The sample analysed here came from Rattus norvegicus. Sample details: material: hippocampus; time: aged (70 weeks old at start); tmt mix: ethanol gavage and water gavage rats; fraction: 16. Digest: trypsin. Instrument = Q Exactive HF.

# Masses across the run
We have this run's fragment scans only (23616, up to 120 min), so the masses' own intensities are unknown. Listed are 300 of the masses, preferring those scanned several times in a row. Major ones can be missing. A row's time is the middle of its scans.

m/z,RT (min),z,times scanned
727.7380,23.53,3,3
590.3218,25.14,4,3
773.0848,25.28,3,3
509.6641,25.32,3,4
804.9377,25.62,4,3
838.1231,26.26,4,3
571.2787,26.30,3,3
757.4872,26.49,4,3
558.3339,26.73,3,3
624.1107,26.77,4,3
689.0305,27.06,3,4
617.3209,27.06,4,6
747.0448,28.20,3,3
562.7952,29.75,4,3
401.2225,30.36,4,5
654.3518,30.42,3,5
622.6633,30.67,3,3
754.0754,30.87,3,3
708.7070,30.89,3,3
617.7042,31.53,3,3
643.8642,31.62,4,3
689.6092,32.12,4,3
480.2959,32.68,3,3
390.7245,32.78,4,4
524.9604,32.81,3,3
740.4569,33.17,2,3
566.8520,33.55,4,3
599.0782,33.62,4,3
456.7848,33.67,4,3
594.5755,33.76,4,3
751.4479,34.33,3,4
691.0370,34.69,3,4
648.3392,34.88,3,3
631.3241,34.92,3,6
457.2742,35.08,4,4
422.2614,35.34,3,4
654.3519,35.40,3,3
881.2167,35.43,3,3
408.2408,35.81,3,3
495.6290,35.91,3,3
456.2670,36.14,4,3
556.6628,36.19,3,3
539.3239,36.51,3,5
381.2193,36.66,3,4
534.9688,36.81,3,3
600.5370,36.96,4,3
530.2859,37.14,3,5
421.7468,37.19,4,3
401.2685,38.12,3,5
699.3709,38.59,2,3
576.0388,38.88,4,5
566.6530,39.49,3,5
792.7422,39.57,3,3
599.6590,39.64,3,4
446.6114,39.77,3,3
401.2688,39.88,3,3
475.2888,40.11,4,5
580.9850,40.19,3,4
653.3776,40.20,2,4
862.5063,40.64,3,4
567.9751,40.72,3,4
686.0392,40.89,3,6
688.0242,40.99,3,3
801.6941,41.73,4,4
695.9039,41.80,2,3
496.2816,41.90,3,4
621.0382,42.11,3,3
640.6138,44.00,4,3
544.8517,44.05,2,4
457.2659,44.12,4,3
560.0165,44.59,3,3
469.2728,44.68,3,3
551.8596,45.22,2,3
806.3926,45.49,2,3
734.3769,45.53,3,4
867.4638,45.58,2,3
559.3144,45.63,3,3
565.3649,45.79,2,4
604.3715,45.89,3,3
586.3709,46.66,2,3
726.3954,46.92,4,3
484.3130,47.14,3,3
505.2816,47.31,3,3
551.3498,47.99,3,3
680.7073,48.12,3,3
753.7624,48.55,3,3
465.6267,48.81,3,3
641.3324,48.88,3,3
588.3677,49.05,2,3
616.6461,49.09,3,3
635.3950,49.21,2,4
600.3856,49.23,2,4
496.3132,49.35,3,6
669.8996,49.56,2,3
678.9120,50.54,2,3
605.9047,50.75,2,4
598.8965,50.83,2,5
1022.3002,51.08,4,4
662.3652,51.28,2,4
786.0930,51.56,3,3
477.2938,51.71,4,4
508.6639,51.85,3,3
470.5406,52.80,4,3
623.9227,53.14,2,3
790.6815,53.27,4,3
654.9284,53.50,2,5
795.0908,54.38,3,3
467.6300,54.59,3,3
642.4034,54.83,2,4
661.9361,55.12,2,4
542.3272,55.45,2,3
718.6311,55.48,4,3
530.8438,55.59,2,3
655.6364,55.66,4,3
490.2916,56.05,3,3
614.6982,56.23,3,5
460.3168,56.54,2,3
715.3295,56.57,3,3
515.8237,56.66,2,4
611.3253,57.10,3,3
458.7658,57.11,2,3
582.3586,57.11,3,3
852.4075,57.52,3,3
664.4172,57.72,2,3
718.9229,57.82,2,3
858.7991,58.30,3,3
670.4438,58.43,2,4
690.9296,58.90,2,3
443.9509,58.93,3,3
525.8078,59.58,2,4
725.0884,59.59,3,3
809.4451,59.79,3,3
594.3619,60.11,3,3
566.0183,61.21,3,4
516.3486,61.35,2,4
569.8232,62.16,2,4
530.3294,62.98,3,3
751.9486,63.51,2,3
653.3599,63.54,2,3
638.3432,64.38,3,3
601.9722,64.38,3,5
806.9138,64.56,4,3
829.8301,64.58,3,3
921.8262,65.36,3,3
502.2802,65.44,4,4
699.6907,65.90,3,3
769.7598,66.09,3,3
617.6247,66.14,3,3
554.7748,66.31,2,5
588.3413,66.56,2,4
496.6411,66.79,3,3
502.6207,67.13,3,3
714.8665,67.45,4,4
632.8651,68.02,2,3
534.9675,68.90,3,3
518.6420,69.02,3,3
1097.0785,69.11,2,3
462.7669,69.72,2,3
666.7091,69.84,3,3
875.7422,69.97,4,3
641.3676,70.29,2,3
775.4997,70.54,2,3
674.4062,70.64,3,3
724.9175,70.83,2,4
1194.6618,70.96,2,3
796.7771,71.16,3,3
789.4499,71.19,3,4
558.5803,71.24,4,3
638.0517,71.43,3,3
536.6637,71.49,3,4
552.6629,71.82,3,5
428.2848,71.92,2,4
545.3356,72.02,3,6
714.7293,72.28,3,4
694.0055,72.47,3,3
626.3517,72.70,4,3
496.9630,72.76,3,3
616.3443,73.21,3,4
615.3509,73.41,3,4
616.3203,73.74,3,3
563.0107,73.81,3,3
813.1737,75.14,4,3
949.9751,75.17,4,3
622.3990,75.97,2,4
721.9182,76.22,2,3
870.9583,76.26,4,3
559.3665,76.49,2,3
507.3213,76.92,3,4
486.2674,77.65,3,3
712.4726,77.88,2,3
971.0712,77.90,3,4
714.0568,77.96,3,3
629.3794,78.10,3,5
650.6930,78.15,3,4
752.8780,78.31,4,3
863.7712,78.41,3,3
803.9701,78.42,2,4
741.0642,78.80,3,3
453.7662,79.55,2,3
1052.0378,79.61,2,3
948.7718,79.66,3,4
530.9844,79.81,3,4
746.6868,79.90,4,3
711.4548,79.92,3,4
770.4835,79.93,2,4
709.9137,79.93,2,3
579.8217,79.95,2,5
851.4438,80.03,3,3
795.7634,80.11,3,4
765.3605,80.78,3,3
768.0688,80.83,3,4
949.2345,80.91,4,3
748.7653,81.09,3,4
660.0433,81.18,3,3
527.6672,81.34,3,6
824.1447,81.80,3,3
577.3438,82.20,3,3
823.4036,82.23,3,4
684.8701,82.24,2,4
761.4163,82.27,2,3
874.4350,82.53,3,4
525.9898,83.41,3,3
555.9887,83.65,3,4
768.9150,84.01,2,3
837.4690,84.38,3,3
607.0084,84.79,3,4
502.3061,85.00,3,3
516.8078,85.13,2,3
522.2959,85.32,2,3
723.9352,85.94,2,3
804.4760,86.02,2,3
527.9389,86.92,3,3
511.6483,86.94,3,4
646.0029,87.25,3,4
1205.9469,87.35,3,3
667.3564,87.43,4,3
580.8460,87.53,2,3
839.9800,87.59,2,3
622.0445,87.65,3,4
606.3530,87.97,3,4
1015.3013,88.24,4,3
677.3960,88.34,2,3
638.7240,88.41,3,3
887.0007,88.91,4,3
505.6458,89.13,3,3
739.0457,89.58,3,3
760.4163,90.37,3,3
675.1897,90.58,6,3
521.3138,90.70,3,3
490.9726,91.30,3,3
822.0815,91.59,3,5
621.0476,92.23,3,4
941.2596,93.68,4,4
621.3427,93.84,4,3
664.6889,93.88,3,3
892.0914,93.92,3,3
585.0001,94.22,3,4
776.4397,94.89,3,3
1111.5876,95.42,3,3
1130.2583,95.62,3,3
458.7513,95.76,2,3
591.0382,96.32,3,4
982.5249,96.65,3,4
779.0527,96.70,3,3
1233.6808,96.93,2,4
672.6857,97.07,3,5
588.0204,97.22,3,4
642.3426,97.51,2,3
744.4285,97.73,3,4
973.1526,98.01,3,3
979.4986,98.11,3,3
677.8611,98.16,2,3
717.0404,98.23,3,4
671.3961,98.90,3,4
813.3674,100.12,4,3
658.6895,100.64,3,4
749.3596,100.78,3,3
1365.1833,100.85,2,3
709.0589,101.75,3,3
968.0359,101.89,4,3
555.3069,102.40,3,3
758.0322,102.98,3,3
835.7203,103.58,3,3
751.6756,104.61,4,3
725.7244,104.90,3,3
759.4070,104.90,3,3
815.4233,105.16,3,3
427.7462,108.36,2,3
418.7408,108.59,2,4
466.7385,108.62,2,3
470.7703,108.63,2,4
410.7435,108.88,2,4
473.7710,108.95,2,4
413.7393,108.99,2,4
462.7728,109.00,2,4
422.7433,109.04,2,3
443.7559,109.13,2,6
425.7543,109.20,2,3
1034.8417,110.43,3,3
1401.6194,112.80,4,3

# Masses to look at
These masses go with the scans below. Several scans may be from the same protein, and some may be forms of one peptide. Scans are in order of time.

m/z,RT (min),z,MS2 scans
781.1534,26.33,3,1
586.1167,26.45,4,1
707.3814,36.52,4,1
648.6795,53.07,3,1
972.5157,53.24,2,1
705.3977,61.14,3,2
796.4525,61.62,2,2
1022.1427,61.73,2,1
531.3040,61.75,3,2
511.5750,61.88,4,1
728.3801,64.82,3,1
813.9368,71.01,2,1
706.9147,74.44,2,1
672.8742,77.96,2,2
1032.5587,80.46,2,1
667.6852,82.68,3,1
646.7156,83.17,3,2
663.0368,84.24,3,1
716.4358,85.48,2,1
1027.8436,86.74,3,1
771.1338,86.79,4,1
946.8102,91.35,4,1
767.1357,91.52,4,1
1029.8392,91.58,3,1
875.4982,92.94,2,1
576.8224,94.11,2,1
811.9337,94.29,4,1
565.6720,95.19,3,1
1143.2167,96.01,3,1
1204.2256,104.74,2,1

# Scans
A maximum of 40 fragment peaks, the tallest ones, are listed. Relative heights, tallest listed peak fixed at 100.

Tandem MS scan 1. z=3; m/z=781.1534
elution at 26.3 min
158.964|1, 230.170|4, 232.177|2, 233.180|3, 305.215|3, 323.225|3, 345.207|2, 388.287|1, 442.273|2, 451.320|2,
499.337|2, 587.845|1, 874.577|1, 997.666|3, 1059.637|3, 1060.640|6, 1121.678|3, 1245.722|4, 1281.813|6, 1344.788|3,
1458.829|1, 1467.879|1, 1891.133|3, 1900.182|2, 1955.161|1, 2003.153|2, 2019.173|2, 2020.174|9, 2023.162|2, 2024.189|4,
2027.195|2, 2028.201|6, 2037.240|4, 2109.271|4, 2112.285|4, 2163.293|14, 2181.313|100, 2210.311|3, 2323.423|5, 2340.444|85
Peak annotations: {"1281.813": "y6", "1060.640": "b4", "1245.722": "b6", "1891.133": "b9", "305.215": "tag ion", "1344.788": "b7", "997.666": "y3", "1900.182": "y9", "451.320": "y1", "442.273": "b1", "499.337": "y3^2", "1458.829": "b8", "587.845": "b5^2", "874.577": "b2", "1467.879": "y8"}
Shortlist:
  [+304.2071]-HK[+304.2071]ADNAVNK[+304.2071]K[+304.2071]: 90%
From: Phospholipid-transporting ATPase (Atp8a1, A6JDA0)

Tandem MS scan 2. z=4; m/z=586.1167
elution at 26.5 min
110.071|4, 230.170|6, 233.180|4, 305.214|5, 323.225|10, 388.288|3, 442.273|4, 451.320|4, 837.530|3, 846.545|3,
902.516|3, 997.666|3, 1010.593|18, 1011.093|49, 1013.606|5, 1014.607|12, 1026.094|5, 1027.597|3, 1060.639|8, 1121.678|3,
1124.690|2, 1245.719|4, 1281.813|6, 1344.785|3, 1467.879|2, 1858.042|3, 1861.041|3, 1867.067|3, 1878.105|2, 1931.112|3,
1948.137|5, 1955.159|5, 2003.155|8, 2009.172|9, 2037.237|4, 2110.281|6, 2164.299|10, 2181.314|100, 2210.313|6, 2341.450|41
The same neutral mass as scan 1, at another charge and at about the same time. The peaks in common include scan 1's b1, b4, b6, b7, y1, y3, y6 and y8.
Peak annotations: {"2341.450": "p", "1060.639": "b4", "1281.813": "y6", "305.214": "tag ion", "451.320": "y1", "110.071": "imm H", "1245.719": "b6", "442.273": "b1", "997.666": "y3", "1344.785": "b7", "1467.879": "y8"}
Shortlist:
  [+304.2071]-HK[+304.2071]ADNAVNK[+304.2071]K[+304.2071]: 90%
From: Phospholipid-transporting ATPase (Atp8a1, A6JDA0)

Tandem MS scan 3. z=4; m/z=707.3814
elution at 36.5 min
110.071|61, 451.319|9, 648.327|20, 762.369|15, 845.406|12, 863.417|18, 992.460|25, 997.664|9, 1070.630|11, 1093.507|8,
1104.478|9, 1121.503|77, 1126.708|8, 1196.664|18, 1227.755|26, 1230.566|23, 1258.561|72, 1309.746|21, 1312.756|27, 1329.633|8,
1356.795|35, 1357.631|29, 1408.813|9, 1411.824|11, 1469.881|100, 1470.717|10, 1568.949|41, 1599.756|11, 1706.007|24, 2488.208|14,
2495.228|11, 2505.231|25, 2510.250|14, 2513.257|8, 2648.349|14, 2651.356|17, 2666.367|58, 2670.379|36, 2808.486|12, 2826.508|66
Peak annotations: {"1469.881": "y7", "1121.503": "b7", "1258.561": "b8", "2826.508": "p", "110.071": "imm H", "1568.949": "y8", "1356.795": "y6", "1357.631": "b9", "1227.755": "y5", "992.460": "b6", "1706.007": "y9", "1230.566": "a8", "648.327": "b3", "863.417": "b5", "762.369": "b4", "845.406": "b5-H2O", "1599.756": "b11", "1470.717": "b10", "451.319": "y1", "997.664": "y3", "1104.478": "b7-NH3", "1329.633": "a9", "1093.507": "a7", "1126.708": "y4"}
Shortlist:
  [+304.2071]-NNDNTEEHVLETENK[+304.2071]K[+304.2071]: 99%
From: B-cell receptor-associated protein (Bcap29, Q5XIU4)

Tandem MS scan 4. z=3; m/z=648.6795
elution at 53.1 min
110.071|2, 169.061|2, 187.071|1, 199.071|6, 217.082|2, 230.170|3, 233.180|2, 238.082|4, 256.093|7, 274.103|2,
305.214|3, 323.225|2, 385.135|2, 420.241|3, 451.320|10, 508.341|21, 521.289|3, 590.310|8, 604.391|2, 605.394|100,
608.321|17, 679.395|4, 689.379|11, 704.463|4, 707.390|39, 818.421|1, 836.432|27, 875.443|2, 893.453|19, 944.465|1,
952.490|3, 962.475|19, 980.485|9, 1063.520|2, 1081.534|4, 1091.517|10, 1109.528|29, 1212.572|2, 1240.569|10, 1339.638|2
Peak annotations: {"605.394": "y3", "707.390": "b4", "1109.528": "b8", "836.432": "b5", "508.341": "y2", "962.475": "b7-H2O", "893.453": "b6", "608.321": "b3", "689.379": "b4-H2O", "1091.517": "b8-H2O", "451.320": "y1", "1240.569": "b9", "980.485": "b7", "590.310": "b3-H2O", "256.093": "EGS-H2O internal", "199.071": "SE-H2O internal", "704.463": "y4", "679.395": "a4", "1081.534": "a8", "420.241": "b1", "305.214": "tag ion", "952.490": "a7", "521.289": "b2", "217.082": "SE internal", "169.061": "EG-H2O internal", "875.443": "b6-H2O", "274.103": "EGS internal", "1212.572": "a9", "1339.638": "b10", "187.071": "EG internal", "818.421": "b5-H2O"}
Shortlist:
  [+304.2071]-DTSVEGSEMVPGK[+304.2071]: 99%
From: Regulator of chromosome condensation 1 (Rcc1, A0A8I6AEW5)

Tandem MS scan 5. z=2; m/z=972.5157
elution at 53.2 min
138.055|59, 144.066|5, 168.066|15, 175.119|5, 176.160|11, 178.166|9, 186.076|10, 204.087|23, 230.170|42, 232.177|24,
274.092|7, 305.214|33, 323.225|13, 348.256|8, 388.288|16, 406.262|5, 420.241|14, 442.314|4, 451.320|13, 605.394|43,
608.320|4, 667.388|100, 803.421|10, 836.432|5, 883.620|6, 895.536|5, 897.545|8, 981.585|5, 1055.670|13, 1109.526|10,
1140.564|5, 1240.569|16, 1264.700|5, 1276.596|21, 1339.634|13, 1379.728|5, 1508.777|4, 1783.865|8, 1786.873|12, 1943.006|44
The same neutral mass as scan 4, at another charge and at about the same time. The peaks in common include that scan's b1, b3, b5, b8, b9, b10, y1 and y3.
Peak annotations: {"605.394": "y3", "305.214": "tag ion", "1240.569": "b9", "420.241": "b1", "451.320": "y1", "1339.634": "b10", "1109.526": "b8", "836.432": "b5", "608.320": "b3"}
Shortlist:
  [+304.2071]-DTSVEGSEMVPGK[+304.2071]: 99%
From: Regulator of chromosome condensation 1 (Rcc1, A0A8I6AEW5)

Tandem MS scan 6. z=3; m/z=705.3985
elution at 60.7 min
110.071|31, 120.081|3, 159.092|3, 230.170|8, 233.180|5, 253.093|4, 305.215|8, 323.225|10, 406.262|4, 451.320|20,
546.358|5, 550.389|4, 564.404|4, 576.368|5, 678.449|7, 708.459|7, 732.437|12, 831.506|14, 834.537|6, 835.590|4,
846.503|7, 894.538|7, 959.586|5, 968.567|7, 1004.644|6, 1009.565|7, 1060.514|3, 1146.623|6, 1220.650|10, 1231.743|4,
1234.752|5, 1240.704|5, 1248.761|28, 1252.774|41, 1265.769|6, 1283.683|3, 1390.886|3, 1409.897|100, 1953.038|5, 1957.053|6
Peak annotations: {"110.071": "imm H", "451.320": "y1", "831.506": "b5", "732.437": "b4", "1220.650": "b8", "305.215": "tag ion", "968.567": "b6", "894.538": "y5", "1009.565": "y6", "708.459": "y4", "1146.623": "y7", "546.358": "b3", "550.389": "y2", "159.092": "imm W", "1283.683": "y8"}
Shortlist:
  [+304.2071]-IGAWVHHDWGTVK[+304.2071]: 99%
From: Family with sequence similarity 171, member B (Fam171b, D3ZTG3)
Likely also present: [+304.2071]-TGLGVNLK[+304.2071]/2 at m/z 705.45, with y2 564.404, b3 576.368, y3 678.449, y5 834.537, b6 846.503, b7 959.586, y7 1004.644

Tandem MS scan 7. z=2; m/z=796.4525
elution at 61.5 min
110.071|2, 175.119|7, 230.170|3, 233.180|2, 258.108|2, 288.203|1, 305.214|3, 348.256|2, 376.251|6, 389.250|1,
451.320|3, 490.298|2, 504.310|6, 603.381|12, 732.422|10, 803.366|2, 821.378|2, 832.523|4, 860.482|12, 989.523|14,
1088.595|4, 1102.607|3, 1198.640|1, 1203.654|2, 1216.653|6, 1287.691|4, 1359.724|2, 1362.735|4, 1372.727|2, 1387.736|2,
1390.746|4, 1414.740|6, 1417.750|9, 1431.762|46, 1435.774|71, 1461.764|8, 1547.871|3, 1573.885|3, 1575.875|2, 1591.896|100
Peak annotations: {"1591.896": "p", "989.523": "b6", "860.482": "b5", "603.381": "b3", "732.422": "b4", "175.119": "y1", "376.251": "b1", "504.310": "b2", "1216.653": "y10", "1088.595": "y9", "305.214": "tag ion", "1102.607": "b7", "348.256": "a1", "1203.654": "b8", "490.298": "y4", "1198.640": "y10-H2O", "288.203": "y2", "389.250": "y3"}
Shortlist:
  [+304.2071]-AQVEQELTTLR: 99%
From: Plectin (Plec, P30427)

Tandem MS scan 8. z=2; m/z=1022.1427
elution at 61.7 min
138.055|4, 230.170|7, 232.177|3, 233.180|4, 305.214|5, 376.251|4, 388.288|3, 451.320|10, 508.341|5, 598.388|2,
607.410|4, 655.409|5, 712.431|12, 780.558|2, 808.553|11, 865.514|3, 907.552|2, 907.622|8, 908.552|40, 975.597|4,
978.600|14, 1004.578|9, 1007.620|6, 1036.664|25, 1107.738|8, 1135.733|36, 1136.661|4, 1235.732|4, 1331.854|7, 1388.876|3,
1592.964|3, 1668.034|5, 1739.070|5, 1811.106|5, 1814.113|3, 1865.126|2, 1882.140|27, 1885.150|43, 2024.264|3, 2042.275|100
Peak annotations: {"908.552": "y6", "1135.733": "b5", "1036.664": "b4", "712.431": "y4", "808.553": "b2", "451.320": "y1", "907.622": "b3", "1107.738": "a5", "1331.854": "b7", "1007.620": "y7", "305.214": "tag ion", "655.409": "y3", "1668.034": "y10", "1235.732": "y9", "1136.661": "y8", "376.251": "b1", "1592.964": "b10", "1388.876": "b8", "598.388": "y2", "780.558": "a2"}
Shortlist:
  [+304.2071]-AK[+304.2071]VEVPVGGFK[+304.2071]: 99%
From: Plectin (Plec, P30427)

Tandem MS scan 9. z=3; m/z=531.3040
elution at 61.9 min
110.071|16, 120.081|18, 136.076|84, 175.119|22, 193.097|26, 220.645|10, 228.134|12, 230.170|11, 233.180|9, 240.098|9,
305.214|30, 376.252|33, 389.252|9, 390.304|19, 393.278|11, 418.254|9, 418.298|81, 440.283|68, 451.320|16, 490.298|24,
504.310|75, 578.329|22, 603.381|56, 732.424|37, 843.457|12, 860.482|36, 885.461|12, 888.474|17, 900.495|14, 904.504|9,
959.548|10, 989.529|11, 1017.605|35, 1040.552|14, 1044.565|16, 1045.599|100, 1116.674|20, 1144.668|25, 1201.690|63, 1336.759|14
The same neutral mass as scan 7, at another charge and at about the same time. Recurring here: scan 7's b2, b3, b4, b5, b6, y1, y3 and y4.
Peak annotations: {"504.310": "b2", "603.381": "b3", "732.424": "b4", "860.482": "b5", "376.252": "b1", "305.214": "tag ion", "490.298": "y4", "175.119": "y1", "843.457": "b5-NH3", "989.529": "b6", "389.252": "y3"}
Shortlist:
  [+304.2071]-AQVEQELTTLR: 99%
From: Plectin (Plec, P30427)

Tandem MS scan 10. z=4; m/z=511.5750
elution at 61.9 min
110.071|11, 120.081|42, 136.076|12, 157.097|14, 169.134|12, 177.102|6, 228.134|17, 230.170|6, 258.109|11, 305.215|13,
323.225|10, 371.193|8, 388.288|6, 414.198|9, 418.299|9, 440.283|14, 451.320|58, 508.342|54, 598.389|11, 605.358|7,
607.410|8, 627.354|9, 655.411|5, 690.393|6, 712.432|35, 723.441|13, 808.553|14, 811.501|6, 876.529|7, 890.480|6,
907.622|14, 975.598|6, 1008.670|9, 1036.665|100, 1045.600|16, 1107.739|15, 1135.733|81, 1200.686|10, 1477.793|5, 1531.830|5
The same neutral mass as scan 8, in a different charge state and at about the same time. Recurring here: that scan's b2, b3, b4, b5, y1, y2, y3 and y4.
Peak annotations: {"1036.665": "b4", "1135.733": "b5", "451.320": "y1", "120.081": "imm F", "712.432": "y4", "1107.739": "a5", "157.097": "VG internal", "907.622": "b3", "808.553": "b2", "305.215": "tag ion", "598.389": "y2", "1008.670": "a4", "811.501": "y5", "655.411": "y3"}
Shortlist:
  [+304.2071]-AK[+304.2071]VEVPVGGFK[+304.2071]: 99%
From: Plectin (Plec, P30427)

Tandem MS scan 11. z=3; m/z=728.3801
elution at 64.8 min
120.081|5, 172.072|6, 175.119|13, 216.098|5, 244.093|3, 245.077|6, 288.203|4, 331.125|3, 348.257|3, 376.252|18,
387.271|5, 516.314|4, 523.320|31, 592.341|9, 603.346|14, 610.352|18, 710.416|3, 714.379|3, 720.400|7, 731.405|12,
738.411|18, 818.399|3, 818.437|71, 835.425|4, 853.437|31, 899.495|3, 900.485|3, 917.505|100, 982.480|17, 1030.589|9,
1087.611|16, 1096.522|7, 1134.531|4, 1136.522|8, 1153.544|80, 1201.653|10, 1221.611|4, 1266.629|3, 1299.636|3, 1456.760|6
Peak annotations: {"917.505": "y8", "1153.544": "b8", "818.437": "y7", "853.437": "b5", "523.320": "b2", "610.352": "b3", "376.252": "b1", "738.411": "b4", "982.480": "b6", "1087.611": "y10", "603.346": "y5", "175.119": "y1", "731.405": "y6", "1201.653": "y11", "592.341": "b3-H2O", "1030.589": "y9", "1136.522": "b8-NH3", "1096.522": "b7", "720.400": "b4-H2O", "172.072": "NG internal", "245.077": "DE internal", "387.271": "y3", "216.098": "SQ internal", "120.081": "imm F", "516.314": "y4", "288.203": "y2", "835.425": "b5-H2O", "899.495": "y8-H2O", "331.125": "SQD internal", "900.485": "y8-NH3", "244.093": "QD internal", "1266.629": "b9", "710.416": "a4", "714.379": "y6-NH3", "348.257": "a1"}
Shortlist:
  [+304.2071]-AFSQDENGIVSQSEVIR: 99%
From: Phospholipid-transporting ATPase (Atp8a1, A6JDA0)

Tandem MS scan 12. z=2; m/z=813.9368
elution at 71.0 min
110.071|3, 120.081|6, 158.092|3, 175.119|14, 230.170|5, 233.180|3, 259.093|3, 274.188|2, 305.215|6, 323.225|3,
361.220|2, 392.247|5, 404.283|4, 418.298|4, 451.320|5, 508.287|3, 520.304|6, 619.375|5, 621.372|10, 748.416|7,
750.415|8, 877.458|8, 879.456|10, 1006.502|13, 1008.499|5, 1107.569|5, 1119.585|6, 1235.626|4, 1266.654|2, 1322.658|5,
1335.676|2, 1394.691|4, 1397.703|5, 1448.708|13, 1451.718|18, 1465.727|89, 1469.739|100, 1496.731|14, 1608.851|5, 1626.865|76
Peak annotations: {"1626.865": "p", "175.119": "y1", "1006.502": "b6", "621.372": "y5", "879.456": "y7", "877.458": "b5", "750.415": "y6", "748.416": "b4", "120.081": "imm F", "520.304": "b2", "305.215": "tag ion", "1119.585": "b7", "1008.499": "y8", "619.375": "b3", "1107.569": "y9", "392.247": "b1", "1235.626": "y10", "508.287": "y4", "158.092": "y1-NH3", "361.220": "y3", "274.188": "y2", "1335.676": "b9-H2O", "1266.654": "b8"}
Shortlist:
  [+304.2071]-SQVEEELFSVR: 99%
From: Plectin (Plec, P30427)

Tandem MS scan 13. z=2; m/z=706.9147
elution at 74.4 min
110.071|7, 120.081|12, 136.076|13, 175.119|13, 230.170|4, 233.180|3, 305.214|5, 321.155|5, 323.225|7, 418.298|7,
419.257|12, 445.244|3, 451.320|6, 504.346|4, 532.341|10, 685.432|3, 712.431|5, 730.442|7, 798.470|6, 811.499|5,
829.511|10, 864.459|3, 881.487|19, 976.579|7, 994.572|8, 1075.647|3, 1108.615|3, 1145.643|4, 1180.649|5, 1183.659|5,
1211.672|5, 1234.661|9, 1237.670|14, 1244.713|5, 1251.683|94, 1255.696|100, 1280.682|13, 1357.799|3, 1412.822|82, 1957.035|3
Peak annotations: {"1412.822": "p", "881.487": "y7", "136.076": "imm Y", "175.119": "y1", "120.081": "imm F", "419.257": "b1", "532.341": "b2", "829.511": "b5", "994.572": "y8", "730.442": "b4", "976.579": "b6", "305.214": "tag ion", "811.499": "b5-H2O", "712.431": "b4-H2O", "321.155": "y2-NH3", "504.346": "a2", "445.244": "PTVF internal", "1075.647": "b7", "864.459": "y7-NH3"}
Shortlist:
  [+304.2071]-NLPTVFVYR: 99%
From: Phosducin-like protein 3 (Pdcl3, Q4KLJ8)

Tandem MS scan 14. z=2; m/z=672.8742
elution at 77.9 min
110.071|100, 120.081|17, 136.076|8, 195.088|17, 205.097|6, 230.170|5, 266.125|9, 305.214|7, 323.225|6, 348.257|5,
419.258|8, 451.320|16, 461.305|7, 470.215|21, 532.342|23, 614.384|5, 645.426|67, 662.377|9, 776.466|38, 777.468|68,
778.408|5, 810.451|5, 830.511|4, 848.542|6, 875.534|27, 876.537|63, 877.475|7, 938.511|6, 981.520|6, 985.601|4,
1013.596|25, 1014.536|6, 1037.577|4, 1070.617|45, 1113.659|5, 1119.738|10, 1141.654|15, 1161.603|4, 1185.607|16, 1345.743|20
Peak annotations: {"110.071": "imm H", "645.426": "b3", "776.466": "b4", "875.534": "b5", "532.342": "b2", "470.215": "y4", "195.088": "HG internal", "266.125": "HGA internal", "419.258": "b1", "305.214": "tag ion", "205.097": "y1"}
Shortlist:
  [+304.2071]-NLLMVHGAW: 98%
From: Phospholipid-transporting ATPase (Atp8a1, A6JDA0)

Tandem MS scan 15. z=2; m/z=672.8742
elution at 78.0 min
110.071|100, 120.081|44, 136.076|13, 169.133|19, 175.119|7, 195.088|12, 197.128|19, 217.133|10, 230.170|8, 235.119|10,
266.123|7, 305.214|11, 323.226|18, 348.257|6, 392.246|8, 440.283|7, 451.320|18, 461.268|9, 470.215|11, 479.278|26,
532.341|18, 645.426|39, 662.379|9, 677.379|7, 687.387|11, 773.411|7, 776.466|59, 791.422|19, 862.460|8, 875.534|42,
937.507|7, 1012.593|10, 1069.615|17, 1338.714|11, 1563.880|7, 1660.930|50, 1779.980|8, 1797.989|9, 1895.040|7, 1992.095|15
Same precursor as scan 14 and at about the same time. Shared peaks include that scan's b2, b3, b4, b5 and y4.
Peak annotations: {"110.071": "imm H", "776.466": "b4", "875.534": "b5", "645.426": "b3", "532.341": "b2", "1069.615": "b7", "195.088": "HG internal", "470.215": "y4", "305.214": "tag ion", "1012.593": "b6", "266.123": "HGA internal"}
Shortlist:
  [+304.2071]-NLLMVHGAW: 99%
From: Phospholipid-transporting ATPase (Atp8a1, A6JDA0)

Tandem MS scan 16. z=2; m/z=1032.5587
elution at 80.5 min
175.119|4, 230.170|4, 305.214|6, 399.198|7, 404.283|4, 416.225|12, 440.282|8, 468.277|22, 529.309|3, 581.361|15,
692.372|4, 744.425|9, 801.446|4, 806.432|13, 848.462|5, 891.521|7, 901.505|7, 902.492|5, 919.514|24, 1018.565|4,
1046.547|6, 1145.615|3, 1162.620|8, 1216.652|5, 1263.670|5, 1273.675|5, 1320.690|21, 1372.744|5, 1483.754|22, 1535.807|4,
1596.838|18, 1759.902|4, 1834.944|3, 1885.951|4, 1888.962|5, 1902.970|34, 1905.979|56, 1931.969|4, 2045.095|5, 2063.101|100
Peak annotations: {"1483.754": "y15", "468.277": "b1", "1320.690": "y14", "1596.838": "y16", "581.361": "b2", "416.225": "y4", "744.425": "b3", "1162.620": "y12", "440.282": "a1", "399.198": "y4-NH3", "1046.547": "b7", "305.214": "tag ion", "1263.670": "y13", "848.462": "y8", "1216.652": "b9", "1372.744": "b11", "1273.675": "b10", "902.492": "b5", "692.372": "y6", "175.119": "y1", "1535.807": "b12", "801.446": "b4", "1018.565": "y10", "1145.615": "b8", "529.309": "y5"}
Shortlist:
  [+304.2071]-YLYGTGSVAGVYLPGSR: 99%
From: Plectin (Plec, P30427)

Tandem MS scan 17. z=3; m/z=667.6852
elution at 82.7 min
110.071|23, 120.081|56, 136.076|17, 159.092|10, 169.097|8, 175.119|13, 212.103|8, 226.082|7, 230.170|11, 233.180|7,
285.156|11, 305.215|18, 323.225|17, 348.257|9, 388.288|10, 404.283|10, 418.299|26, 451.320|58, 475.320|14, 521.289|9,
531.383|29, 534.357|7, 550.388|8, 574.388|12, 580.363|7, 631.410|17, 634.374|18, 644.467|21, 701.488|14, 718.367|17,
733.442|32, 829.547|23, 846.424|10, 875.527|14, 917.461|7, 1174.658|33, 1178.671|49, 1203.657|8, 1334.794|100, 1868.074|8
Peak annotations: no ion series assigned
Shortlist: no reliable match

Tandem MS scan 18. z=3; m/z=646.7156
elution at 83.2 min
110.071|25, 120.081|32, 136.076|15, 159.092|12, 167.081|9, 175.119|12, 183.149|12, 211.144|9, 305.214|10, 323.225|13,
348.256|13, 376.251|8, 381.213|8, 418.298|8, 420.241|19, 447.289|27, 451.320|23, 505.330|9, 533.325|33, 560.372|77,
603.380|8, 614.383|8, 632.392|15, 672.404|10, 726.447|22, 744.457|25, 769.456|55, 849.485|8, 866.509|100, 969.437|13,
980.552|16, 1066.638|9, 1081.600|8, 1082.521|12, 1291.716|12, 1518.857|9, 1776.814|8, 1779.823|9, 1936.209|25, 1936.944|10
Peak annotations: {"866.509": "y8", "560.372": "b3", "769.456": "y7", "447.289": "b2", "744.457": "b5", "726.447": "b5-H2O", "980.552": "y9", "348.256": "a1", "175.119": "y1", "183.149": "LP-CO internal", "305.214": "tag ion", "672.404": "y6", "211.144": "LP internal", "1081.600": "y10", "376.251": "b1", "849.485": "y8-NH3"}
Shortlist:
  [+304.2071]-AALPSLTNPPSLSPIR: 99%
From: Huntingtin (Htt, P51111)

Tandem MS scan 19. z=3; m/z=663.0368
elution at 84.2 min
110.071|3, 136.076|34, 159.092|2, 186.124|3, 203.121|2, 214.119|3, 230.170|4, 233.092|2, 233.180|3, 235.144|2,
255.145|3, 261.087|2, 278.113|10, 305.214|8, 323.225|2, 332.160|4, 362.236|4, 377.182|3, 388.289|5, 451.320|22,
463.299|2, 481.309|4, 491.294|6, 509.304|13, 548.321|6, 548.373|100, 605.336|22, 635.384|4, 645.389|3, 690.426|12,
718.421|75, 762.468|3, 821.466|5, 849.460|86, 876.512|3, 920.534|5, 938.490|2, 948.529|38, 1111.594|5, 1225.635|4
Peak annotations: {"548.373": "y2", "849.460": "b5", "718.421": "b4", "948.529": "b6", "136.076": "imm Y", "451.320": "y1", "605.336": "b3", "690.426": "a4", "278.113": "YN internal", "305.214": "tag ion", "491.294": "b1", "548.321": "b2", "920.534": "a6", "821.466": "a5", "1111.594": "b7", "1225.635": "b8", "186.124": "NV-CO internal", "762.468": "y4", "377.182": "VYN internal", "214.119": "NV internal", "876.512": "y5", "645.389": "y3-H2O", "463.299": "a1", "159.092": "imm W"}
Shortlist:
  [+304.2071]-WGGIMVYNVDPK[+304.2071]: 99%
From: GPI-anchor transamidase component PIGS (Pigs, Q5XI31)

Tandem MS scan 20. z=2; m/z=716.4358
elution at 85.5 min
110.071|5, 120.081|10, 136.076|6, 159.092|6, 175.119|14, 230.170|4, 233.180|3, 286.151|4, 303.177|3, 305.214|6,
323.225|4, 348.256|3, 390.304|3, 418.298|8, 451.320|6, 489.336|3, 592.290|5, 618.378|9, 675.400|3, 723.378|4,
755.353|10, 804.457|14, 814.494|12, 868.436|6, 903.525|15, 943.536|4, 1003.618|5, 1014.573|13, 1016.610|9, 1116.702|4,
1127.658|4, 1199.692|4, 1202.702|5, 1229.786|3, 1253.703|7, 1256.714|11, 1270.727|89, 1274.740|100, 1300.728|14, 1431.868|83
Peak annotations: {"1431.868": "p", "903.525": "b5", "175.119": "y1", "804.457": "b4", "1014.573": "y8", "814.494": "y6", "618.378": "b3", "1016.610": "b6", "418.298": "b1", "159.092": "imm W", "305.214": "tag ion", "286.151": "y2-NH3", "943.536": "y7", "390.304": "a1", "489.336": "b2", "303.177": "y2"}
Shortlist:
  [+304.2071]-LAEWVLIQR: 99%
From: Pogo transposable element derived with ZNF domain (Pogz, A0ABK0LDR4)

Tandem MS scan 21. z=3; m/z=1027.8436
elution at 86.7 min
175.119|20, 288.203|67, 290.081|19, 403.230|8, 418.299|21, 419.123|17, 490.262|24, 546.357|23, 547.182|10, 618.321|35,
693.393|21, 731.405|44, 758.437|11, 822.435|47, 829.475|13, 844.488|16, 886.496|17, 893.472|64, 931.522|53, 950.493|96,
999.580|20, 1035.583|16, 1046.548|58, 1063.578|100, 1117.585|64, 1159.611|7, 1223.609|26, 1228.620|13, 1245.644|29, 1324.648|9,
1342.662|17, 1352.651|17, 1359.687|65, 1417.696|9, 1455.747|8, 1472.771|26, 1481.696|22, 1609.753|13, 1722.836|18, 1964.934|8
Peak annotations: {"1063.578": "b7", "950.493": "b6", "288.203": "y2", "1359.687": "y12", "1117.585": "y10", "893.472": "b5", "1046.548": "y9", "931.522": "y8", "822.435": "b4", "731.405": "y6", "618.321": "y5", "1245.644": "y11", "1472.771": "y13", "1223.609": "b8", "490.262": "y4", "546.357": "b2", "1481.696": "b10", "693.393": "b3", "418.299": "b1", "999.580": "b7-CH4SO", "175.119": "y1", "290.081": "C[+57.0215]E internal", "1722.836": "b12", "886.496": "b6-CH4SO", "419.123": "C[+57.0215]EE internal", "1342.662": "y12-NH3", "1352.651": "b9", "844.488": "y7", "1035.583": "a7", "829.475": "b5-CH4SO", "1609.753": "b11", "1228.620": "y11-NH3", "758.437": "b4-CH4SO", "547.182": "C[+57.0215]EEQ internal", "1324.648": "a9", "1417.696": "b10-CH4SO", "1455.747": "y13-NH3", "403.230": "y3", "1964.934": "b14", "1159.611": "b8-CH4SO"}
Shortlist:
  [+304.2071]-LQM[+15.9949]EAGLC[+57.0215]EEQLNQADSLLQSDIR: 99%
From: a variant or close relative of Plectin (Plec, P30427)

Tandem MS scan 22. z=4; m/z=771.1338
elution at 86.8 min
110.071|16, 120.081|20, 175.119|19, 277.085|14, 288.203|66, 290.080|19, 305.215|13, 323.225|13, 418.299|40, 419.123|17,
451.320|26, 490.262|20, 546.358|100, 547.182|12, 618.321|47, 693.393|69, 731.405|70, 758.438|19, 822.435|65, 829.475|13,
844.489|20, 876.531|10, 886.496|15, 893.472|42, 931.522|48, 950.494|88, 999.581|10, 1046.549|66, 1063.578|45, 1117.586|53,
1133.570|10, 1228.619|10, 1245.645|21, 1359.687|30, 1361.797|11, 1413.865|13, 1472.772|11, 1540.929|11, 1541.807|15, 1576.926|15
Same neutral mass as scan 21, at another charge and at about the same time. The peaks in common include scan 21's y6, y7, y8, y9, y10, y11, y12 and y13.
Peak annotations: {"546.358": "b2", "950.494": "b6", "731.405": "y6", "693.393": "b3", "288.203": "y2", "1046.549": "y9", "822.435": "b4", "1117.586": "y10", "931.522": "y8", "618.321": "y5", "1063.578": "b7", "893.472": "b5", "418.299": "b1", "1359.687": "y12", "1245.645": "y11", "844.489": "y7", "490.262": "y4", "175.119": "y1", "758.438": "b4-CH4SO", "290.080": "C[+57.0215]E internal", "419.123": "C[+57.0215]EE internal", "886.496": "b6-CH4SO", "277.085": "M[+15.9949]E internal", "829.475": "b5-CH4SO", "305.215": "tag ion", "547.182": "C[+57.0215]EEQ internal", "1472.772": "y13", "999.581": "b7-CH4SO", "1228.619": "y11-NH3"}
Shortlist:
  [+304.2071]-LQM[+15.9949]EAGLC[+57.0215]EEQLNQADSLLQSDIR: 99%
From: a variant or close relative of Plectin (Plec, P30427)

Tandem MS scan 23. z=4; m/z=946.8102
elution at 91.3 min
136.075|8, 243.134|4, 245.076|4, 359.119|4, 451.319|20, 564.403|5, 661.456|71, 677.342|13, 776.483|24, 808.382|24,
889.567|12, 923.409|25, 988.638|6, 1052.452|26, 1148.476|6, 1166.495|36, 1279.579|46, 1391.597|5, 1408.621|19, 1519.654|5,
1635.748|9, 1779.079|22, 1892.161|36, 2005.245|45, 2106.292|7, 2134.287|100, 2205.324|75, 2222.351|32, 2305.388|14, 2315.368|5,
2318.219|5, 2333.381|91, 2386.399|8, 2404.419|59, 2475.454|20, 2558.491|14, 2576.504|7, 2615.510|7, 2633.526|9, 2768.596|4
Peak annotations: {"2134.287": "b14", "2333.381": "b16", "2205.324": "b15", "661.456": "y3", "2404.419": "b17", "2005.245": "b13", "1892.161": "b12", "776.483": "y4", "1779.079": "b11", "2475.454": "b18", "451.319": "y1", "2305.388": "a16", "2558.491": "b19-H2O", "889.567": "y5", "2633.526": "b20", "136.075": "imm Y", "2386.399": "b17-H2O", "2106.292": "a14", "2615.510": "b20-H2O", "2576.504": "b19", "988.638": "y6", "564.403": "y2", "2315.368": "b16-H2O", "243.134": "EL internal"}
Shortlist:
  [+304.2071]-K[+304.2071]GIIRPGTAFELLEAQAATGYVIDPIK[+304.2071]: 99%
From: Plectin (Plec, P30427)

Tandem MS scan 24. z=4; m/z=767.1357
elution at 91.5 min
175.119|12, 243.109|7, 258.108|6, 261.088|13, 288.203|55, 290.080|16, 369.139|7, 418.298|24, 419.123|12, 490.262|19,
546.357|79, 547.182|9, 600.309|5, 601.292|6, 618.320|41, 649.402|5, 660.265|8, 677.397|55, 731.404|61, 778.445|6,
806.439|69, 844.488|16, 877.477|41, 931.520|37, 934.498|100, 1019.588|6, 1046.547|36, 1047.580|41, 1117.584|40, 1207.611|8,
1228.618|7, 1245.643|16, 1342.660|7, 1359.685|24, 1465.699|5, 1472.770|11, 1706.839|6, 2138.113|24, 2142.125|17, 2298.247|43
Against scan 22, the neutral mass is about 15.99 Da lighter. Shared peaks include scan 22's y6, y7, y8, y9, y10, y11, y12 and y13. Shifted by that mass: scan 22's b3 to 677.397, b4 to 806.439, b5 to 877.477, b6 to 934.498, b7 to 1047.580.
Peak annotations: {"934.498": "b6", "546.357": "b2", "806.439": "b4", "731.404": "y6", "288.203": "y2", "677.397": "b3", "877.477": "b5", "618.320": "y5", "1047.580": "b7", "1117.584": "y10", "931.520": "y8", "1046.547": "y9", "418.298": "b1", "1359.685": "y12", "490.262": "y4", "290.080": "C[+57.0215]E internal", "1245.643": "y11", "844.488": "y7", "419.123": "C[+57.0215]EE internal", "175.119": "y1", "1472.770": "y13", "547.182": "C[+57.0215]EEQ internal", "1207.611": "b8", "243.109": "NQ internal", "1228.618": "y11-NH3", "1342.660": "y12-NH3", "1019.588": "a7", "778.445": "a4", "1706.839": "b12", "601.292": "y5-NH3", "258.108": "EQ internal", "1465.699": "b10", "649.402": "a3", "600.309": "y5-H2O"}
Shortlist:
  [+304.2071]-LQMEAGLC[+57.0215]EEQLNQADSLLQSDIR: 99%
From: a variant or close relative of Plectin (Plec, P30427)

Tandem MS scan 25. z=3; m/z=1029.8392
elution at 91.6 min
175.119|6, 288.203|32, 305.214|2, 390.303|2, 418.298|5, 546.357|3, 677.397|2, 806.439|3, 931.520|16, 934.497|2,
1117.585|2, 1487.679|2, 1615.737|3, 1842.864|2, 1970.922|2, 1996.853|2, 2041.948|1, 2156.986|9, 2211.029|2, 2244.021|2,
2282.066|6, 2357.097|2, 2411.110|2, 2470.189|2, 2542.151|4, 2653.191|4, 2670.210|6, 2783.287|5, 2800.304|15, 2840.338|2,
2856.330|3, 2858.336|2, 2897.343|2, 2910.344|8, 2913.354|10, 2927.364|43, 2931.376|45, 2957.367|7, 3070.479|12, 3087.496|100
Against scan 24, this peptide measures about 21.98 Da heavier. The peaks in common include that scan's b2, b3, b4, b6, y1, y2, y8 and y10. Shifted by that mass: that scan's b10 to 1487.679.
Peak annotations: {"3087.496": "p", "288.203": "y2", "931.520": "y8", "2800.304": "b22", "2156.986": "b16", "2670.210": "y23", "2282.066": "y20", "175.119": "y1", "2783.287": "b22-NH3", "418.298": "b1", "2653.191": "y23-NH3", "2542.151": "y22", "806.439": "b4", "1615.737": "b11", "546.357": "b2", "1842.864": "b13", "2411.110": "y21", "2244.021": "b17", "1970.922": "b14", "1117.585": "y10", "2357.097": "b18", "934.497": "b6", "2470.189": "b19", "305.214": "tag ion", "677.397": "b3", "1487.679": "b10", "390.303": "a1", "2211.029": "y19", "2041.948": "b15"}
Shortlist:
  [+304.2071]-LQMEAGLC[+57.0215]EEQLNQADSLLQSDIR + a sodium ion in place of a proton (+21.982 Da) (site open): 90%
From: a variant or close relative of Plectin (Plec, P30427)

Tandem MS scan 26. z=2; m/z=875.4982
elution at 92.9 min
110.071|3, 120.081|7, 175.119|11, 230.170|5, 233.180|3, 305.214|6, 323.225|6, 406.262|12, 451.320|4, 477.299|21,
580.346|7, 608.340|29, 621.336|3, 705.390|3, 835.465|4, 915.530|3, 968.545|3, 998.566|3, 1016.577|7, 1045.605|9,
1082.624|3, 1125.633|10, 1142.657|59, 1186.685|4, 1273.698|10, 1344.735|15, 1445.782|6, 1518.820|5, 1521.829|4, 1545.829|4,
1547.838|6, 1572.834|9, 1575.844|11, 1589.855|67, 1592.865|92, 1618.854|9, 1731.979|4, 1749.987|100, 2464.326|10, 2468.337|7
Peak annotations: {"1749.987": "p", "1142.657": "y10", "608.340": "b3", "477.299": "b2", "1344.735": "y12", "406.262": "b1", "175.119": "y1", "1273.698": "y11", "1125.633": "y10-NH3", "1045.605": "y9", "1016.577": "b7", "120.081": "imm F", "580.346": "a3", "305.214": "tag ion", "835.465": "y7", "1186.685": "b9", "621.336": "y5", "705.390": "b4", "998.566": "b7-H2O", "915.530": "b6"}
Shortlist:
  [+304.2071]-TAMPPLTLGIFER: 99%
From: Phospholipid-transporting ATPase (Atp8a1, A6JDA0)

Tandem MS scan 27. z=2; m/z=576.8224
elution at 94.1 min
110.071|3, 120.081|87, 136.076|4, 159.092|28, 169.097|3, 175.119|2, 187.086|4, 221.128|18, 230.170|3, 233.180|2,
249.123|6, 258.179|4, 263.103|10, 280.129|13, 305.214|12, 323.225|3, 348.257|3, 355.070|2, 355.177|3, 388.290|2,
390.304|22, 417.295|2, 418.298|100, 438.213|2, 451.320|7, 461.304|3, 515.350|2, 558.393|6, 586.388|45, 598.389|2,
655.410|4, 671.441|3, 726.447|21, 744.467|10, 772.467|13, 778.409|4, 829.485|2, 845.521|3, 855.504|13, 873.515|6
Peak annotations: {"418.298": "b1", "120.081": "imm F", "586.388": "b3", "159.092": "imm W", "390.304": "a1", "221.128": "TF-CO internal", "280.129": "y2", "855.504": "b5-H2O", "772.467": "b4", "305.214": "tag ion", "263.103": "y2-NH3", "873.515": "b5", "558.393": "a3", "249.123": "TF internal", "845.521": "a5", "355.177": "PAW internal", "169.097": "PA internal", "515.350": "b2"}
Shortlist:
  [+304.2071]-IPAWTFN: 95%
From: Family with sequence similarity 171, member B (Fam171b, D3ZTG3)

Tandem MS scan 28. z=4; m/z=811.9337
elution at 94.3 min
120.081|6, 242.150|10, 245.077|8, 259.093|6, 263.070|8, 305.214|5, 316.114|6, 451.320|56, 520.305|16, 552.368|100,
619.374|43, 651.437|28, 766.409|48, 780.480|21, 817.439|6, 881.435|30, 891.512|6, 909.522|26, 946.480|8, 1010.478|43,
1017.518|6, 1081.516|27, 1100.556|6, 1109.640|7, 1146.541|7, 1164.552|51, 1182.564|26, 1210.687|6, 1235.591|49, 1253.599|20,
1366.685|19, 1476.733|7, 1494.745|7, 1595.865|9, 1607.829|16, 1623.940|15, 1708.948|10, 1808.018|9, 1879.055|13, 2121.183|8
Peak annotations: {"552.368": "y2", "451.320": "y1", "1164.552": "b8-H2O", "1235.591": "b9-H2O", "766.409": "b4", "1010.478": "b6", "619.374": "b3", "881.435": "b5", "651.437": "y3", "1081.516": "b7", "909.522": "y5", "1182.564": "b8", "780.480": "y4", "1253.599": "b9", "1366.685": "b10", "1607.829": "b12", "520.305": "b2", "242.150": "LQ internal", "946.480": "b6-CH4SO", "245.077": "DE internal", "263.070": "M[+15.9949]D internal", "1109.640": "y7", "1476.733": "b11-H2O", "1494.745": "b11", "1210.687": "y8", "817.439": "b5-CH4SO", "259.093": "EE internal", "1017.518": "b7-CH4SO", "316.114": "DEA internal", "891.512": "y5-H2O", "305.214": "tag ion"}
Shortlist:
  [+304.2071]-SQVM[+15.9949]DEATALQLQEGLTSIEEVTK[+304.2071]: 99%
From: Plectin (Plec, P30427)

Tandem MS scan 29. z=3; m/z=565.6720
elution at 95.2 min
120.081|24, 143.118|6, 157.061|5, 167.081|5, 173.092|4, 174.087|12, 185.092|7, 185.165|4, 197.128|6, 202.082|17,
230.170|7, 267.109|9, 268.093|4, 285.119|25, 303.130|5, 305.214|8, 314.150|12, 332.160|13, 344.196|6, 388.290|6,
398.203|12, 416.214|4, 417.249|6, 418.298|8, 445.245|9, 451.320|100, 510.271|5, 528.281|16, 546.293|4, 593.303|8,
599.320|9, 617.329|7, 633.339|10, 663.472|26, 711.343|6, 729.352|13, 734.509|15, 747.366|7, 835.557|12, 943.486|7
Peak annotations: {"451.320": "y1", "663.472": "y3", "285.119": "b3-H2O", "120.081": "imm F", "202.082": "b2", "734.509": "y4", "332.160": "PSF internal", "729.352": "b7-H2O", "314.150": "PSF-H2O internal", "835.557": "y5", "398.203": "b4-H2O", "174.087": "a2", "445.245": "LPSF internal", "305.214": "tag ion", "185.092": "PS internal", "747.366": "b7", "617.329": "PSFLTA internal", "943.486": "b9-H2O", "167.081": "PS-H2O internal", "303.130": "b3", "546.293": "PSFLT internal", "416.214": "b4", "173.092": "TA internal"}
Shortlist:
  NSTLPSFLTAVLK[+304.2071]: 99%
From: Huntingtin (Htt, P51111)

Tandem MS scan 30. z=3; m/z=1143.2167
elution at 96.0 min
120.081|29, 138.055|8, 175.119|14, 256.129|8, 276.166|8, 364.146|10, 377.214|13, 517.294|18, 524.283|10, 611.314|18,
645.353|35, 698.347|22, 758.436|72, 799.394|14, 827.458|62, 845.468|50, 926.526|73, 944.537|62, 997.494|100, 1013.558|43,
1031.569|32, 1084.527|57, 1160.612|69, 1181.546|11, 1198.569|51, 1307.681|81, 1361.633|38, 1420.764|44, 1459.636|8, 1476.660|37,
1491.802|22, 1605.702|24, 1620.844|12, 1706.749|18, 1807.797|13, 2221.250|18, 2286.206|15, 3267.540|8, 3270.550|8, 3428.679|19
Peak annotations: {"997.494": "y9", "1307.681": "b9", "926.526": "b6-H2O", "758.436": "b4", "1160.612": "b8", "944.537": "b6", "827.458": "b5-H2O", "1084.527": "y10", "1198.569": "y11", "845.468": "b5", "1420.764": "b10", "1013.558": "b7-H2O", "1361.633": "y12", "1476.660": "y13", "645.353": "b3", "1031.569": "b7", "120.081": "imm F", "1605.702": "y14", "1491.802": "b11", "698.347": "y6", "517.294": "b2", "1706.749": "y15", "611.314": "y5", "799.394": "y7", "175.119": "y1", "1807.797": "y16", "377.214": "y3", "1620.844": "b12", "1181.546": "y11-NH3", "524.283": "y4", "1459.636": "y13-NH3", "276.166": "y2"}
Shortlist:
  [+304.2071]-PDQISVSEFIAETTEDYNSPTTSSFTTR: 98%
From: Arf-GAP with SH3 domain, ANK repeat and PH domain-containing protein 1 (Asap1, Q1AAU6)

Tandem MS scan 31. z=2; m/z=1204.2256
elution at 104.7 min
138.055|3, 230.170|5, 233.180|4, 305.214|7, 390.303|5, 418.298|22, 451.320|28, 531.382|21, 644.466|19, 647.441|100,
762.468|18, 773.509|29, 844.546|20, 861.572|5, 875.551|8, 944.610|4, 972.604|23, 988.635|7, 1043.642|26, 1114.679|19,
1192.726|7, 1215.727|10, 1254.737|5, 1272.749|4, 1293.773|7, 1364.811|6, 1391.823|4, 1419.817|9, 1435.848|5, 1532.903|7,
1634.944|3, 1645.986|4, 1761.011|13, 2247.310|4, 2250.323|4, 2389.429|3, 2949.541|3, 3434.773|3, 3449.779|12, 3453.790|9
Peak annotations: {"647.441": "y3", "773.509": "b4", "451.320": "y1", "1043.642": "b7", "972.604": "b6", "418.298": "b1", "531.382": "b2", "844.546": "b5", "644.466": "b3", "1114.679": "b8", "762.468": "y4", "1761.011": "b14", "1215.727": "b9", "1419.817": "b11", "875.551": "y5", "1293.773": "y9", "1192.726": "y8", "1532.903": "b12", "988.635": "y6", "305.214": "tag ion", "1364.811": "y10", "390.303": "a1", "1254.737": "b10-H2O", "1435.848": "y11", "1272.749": "b10", "944.610": "a6", "1391.823": "a11", "1645.986": "b13", "1634.944": "y13"}
Shortlist:
  [+304.2071]-LLLEAQAATGFLLDPVK[+304.2071]: 99%
From: Plectin (Plec, P30427)

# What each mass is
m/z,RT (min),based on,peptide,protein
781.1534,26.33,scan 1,[+304.2071]-HK[+304.2071]ADNAVNK[+304.2071]K[+304.2071],Atp8a1
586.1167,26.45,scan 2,[+304.2071]-HK[+304.2071]ADNAVNK[+304.2071]K[+304.2071],Atp8a1
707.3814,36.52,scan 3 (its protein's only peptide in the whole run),[+304.2071]-NNDNTEEHVLETENK[+304.2071]K[+304.2071],Bcap29 (rests on one peptide)
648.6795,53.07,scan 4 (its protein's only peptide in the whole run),[+304.2071]-DTSVEGSEMVPGK[+304.2071],Rcc1 (rests on one peptide)
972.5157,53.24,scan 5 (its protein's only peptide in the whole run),[+304.2071]-DTSVEGSEMVPGK[+304.2071],Rcc1 (rests on one peptide)
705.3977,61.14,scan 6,[+304.2071]-IGAWVHHDWGTVK[+304.2071],Fam171b
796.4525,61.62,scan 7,[+304.2071]-AQVEQELTTLR,Plec
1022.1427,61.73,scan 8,[+304.2071]-AK[+304.2071]VEVPVGGFK[+304.2071],Plec
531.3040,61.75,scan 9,[+304.2071]-AQVEQELTTLR,Plec
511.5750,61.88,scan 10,[+304.2071]-AK[+304.2071]VEVPVGGFK[+304.2071],Plec
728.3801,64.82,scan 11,[+304.2071]-AFSQDENGIVSQSEVIR,Atp8a1
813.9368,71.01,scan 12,[+304.2071]-SQVEEELFSVR,Plec
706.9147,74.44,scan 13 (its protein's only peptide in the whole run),[+304.2071]-NLPTVFVYR,Pdcl3 (rests on one peptide)
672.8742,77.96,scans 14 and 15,[+304.2071]-NLLMVHGAW,Atp8a1
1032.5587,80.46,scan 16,[+304.2071]-YLYGTGSVAGVYLPGSR,Plec
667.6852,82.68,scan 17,not assigned,-
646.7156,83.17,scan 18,[+304.2071]-AALPSLTNPPSLSPIR,Htt
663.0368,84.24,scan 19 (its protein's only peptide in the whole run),[+304.2071]-WGGIMVYNVDPK[+304.2071],Pigs (rests on one peptide)
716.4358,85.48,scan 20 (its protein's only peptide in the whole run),[+304.2071]-LAEWVLIQR,Pogz (rests on one peptide)
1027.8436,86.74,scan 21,[+304.2071]-LQM[+15.9949]EAGLC[+57.0215]EEQLNQADSLLQSDIR,a variant or close relative of Plec
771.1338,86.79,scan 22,[+304.2071]-LQM[+15.9949]EAGLC[+57.0215]EEQLNQADSLLQSDIR,a variant or close relative of Plec
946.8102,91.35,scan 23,[+304.2071]-K[+304.2071]GIIRPGTAFELLEAQAATGYVIDPIK[+304.2071],Plec
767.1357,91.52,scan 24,[+304.2071]-LQMEAGLC[+57.0215]EEQLNQADSLLQSDIR,a variant or close relative of Plec
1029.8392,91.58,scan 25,[+304.2071]-LQMEAGLC[+57.0215]EEQLNQADSLLQSDIR with a sodium ion in place of a proton (+21.982 Da); the site is not settled,a variant or close relative of Plec
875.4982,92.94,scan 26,[+304.2071]-TAMPPLTLGIFER,Atp8a1
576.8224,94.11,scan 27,[+304.2071]-IPAWTFN,Fam171b
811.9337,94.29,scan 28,[+304.2071]-SQVM[+15.9949]DEATALQLQEGLTSIEEVTK[+304.2071],Plec
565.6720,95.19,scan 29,NSTLPSFLTAVLK[+304.2071],Htt
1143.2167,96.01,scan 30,[+304.2071]-PDQISVSEFIAETTEDYNSPTTSSFTTR,Asap1
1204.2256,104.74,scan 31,[+304.2071]-LLLEAQAATGFLLDPVK[+304.2071],Plec

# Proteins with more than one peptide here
- Scans 1, 2, 11, 14, 15 and 26: 4 peptides of Phospholipid-transporting ATPase (Atp8a1, A6JDA0). These scans cover residues 124-133, 766-774, 825-837 and 1060-1076 of its 1088 residues.
- Scans 6 and 27: 2 peptides of Family with sequence similarity 171, member B (Fam171b, D3ZTG3). These scans cover residues 285-291 and 294-306 of its 823 residues.
- Scans 7, 8, 9, 10, 12, 16, 21, 22, 23, 24, 25, 28 and 31: 8 peptides of Plectin (Plec, P30427) or of its close relatives.
- Scans 18 and 29: 2 peptides of Huntingtin (Htt, P51111). These scans cover residues 1138-1153 and 2349-2361 of its 3110 residues.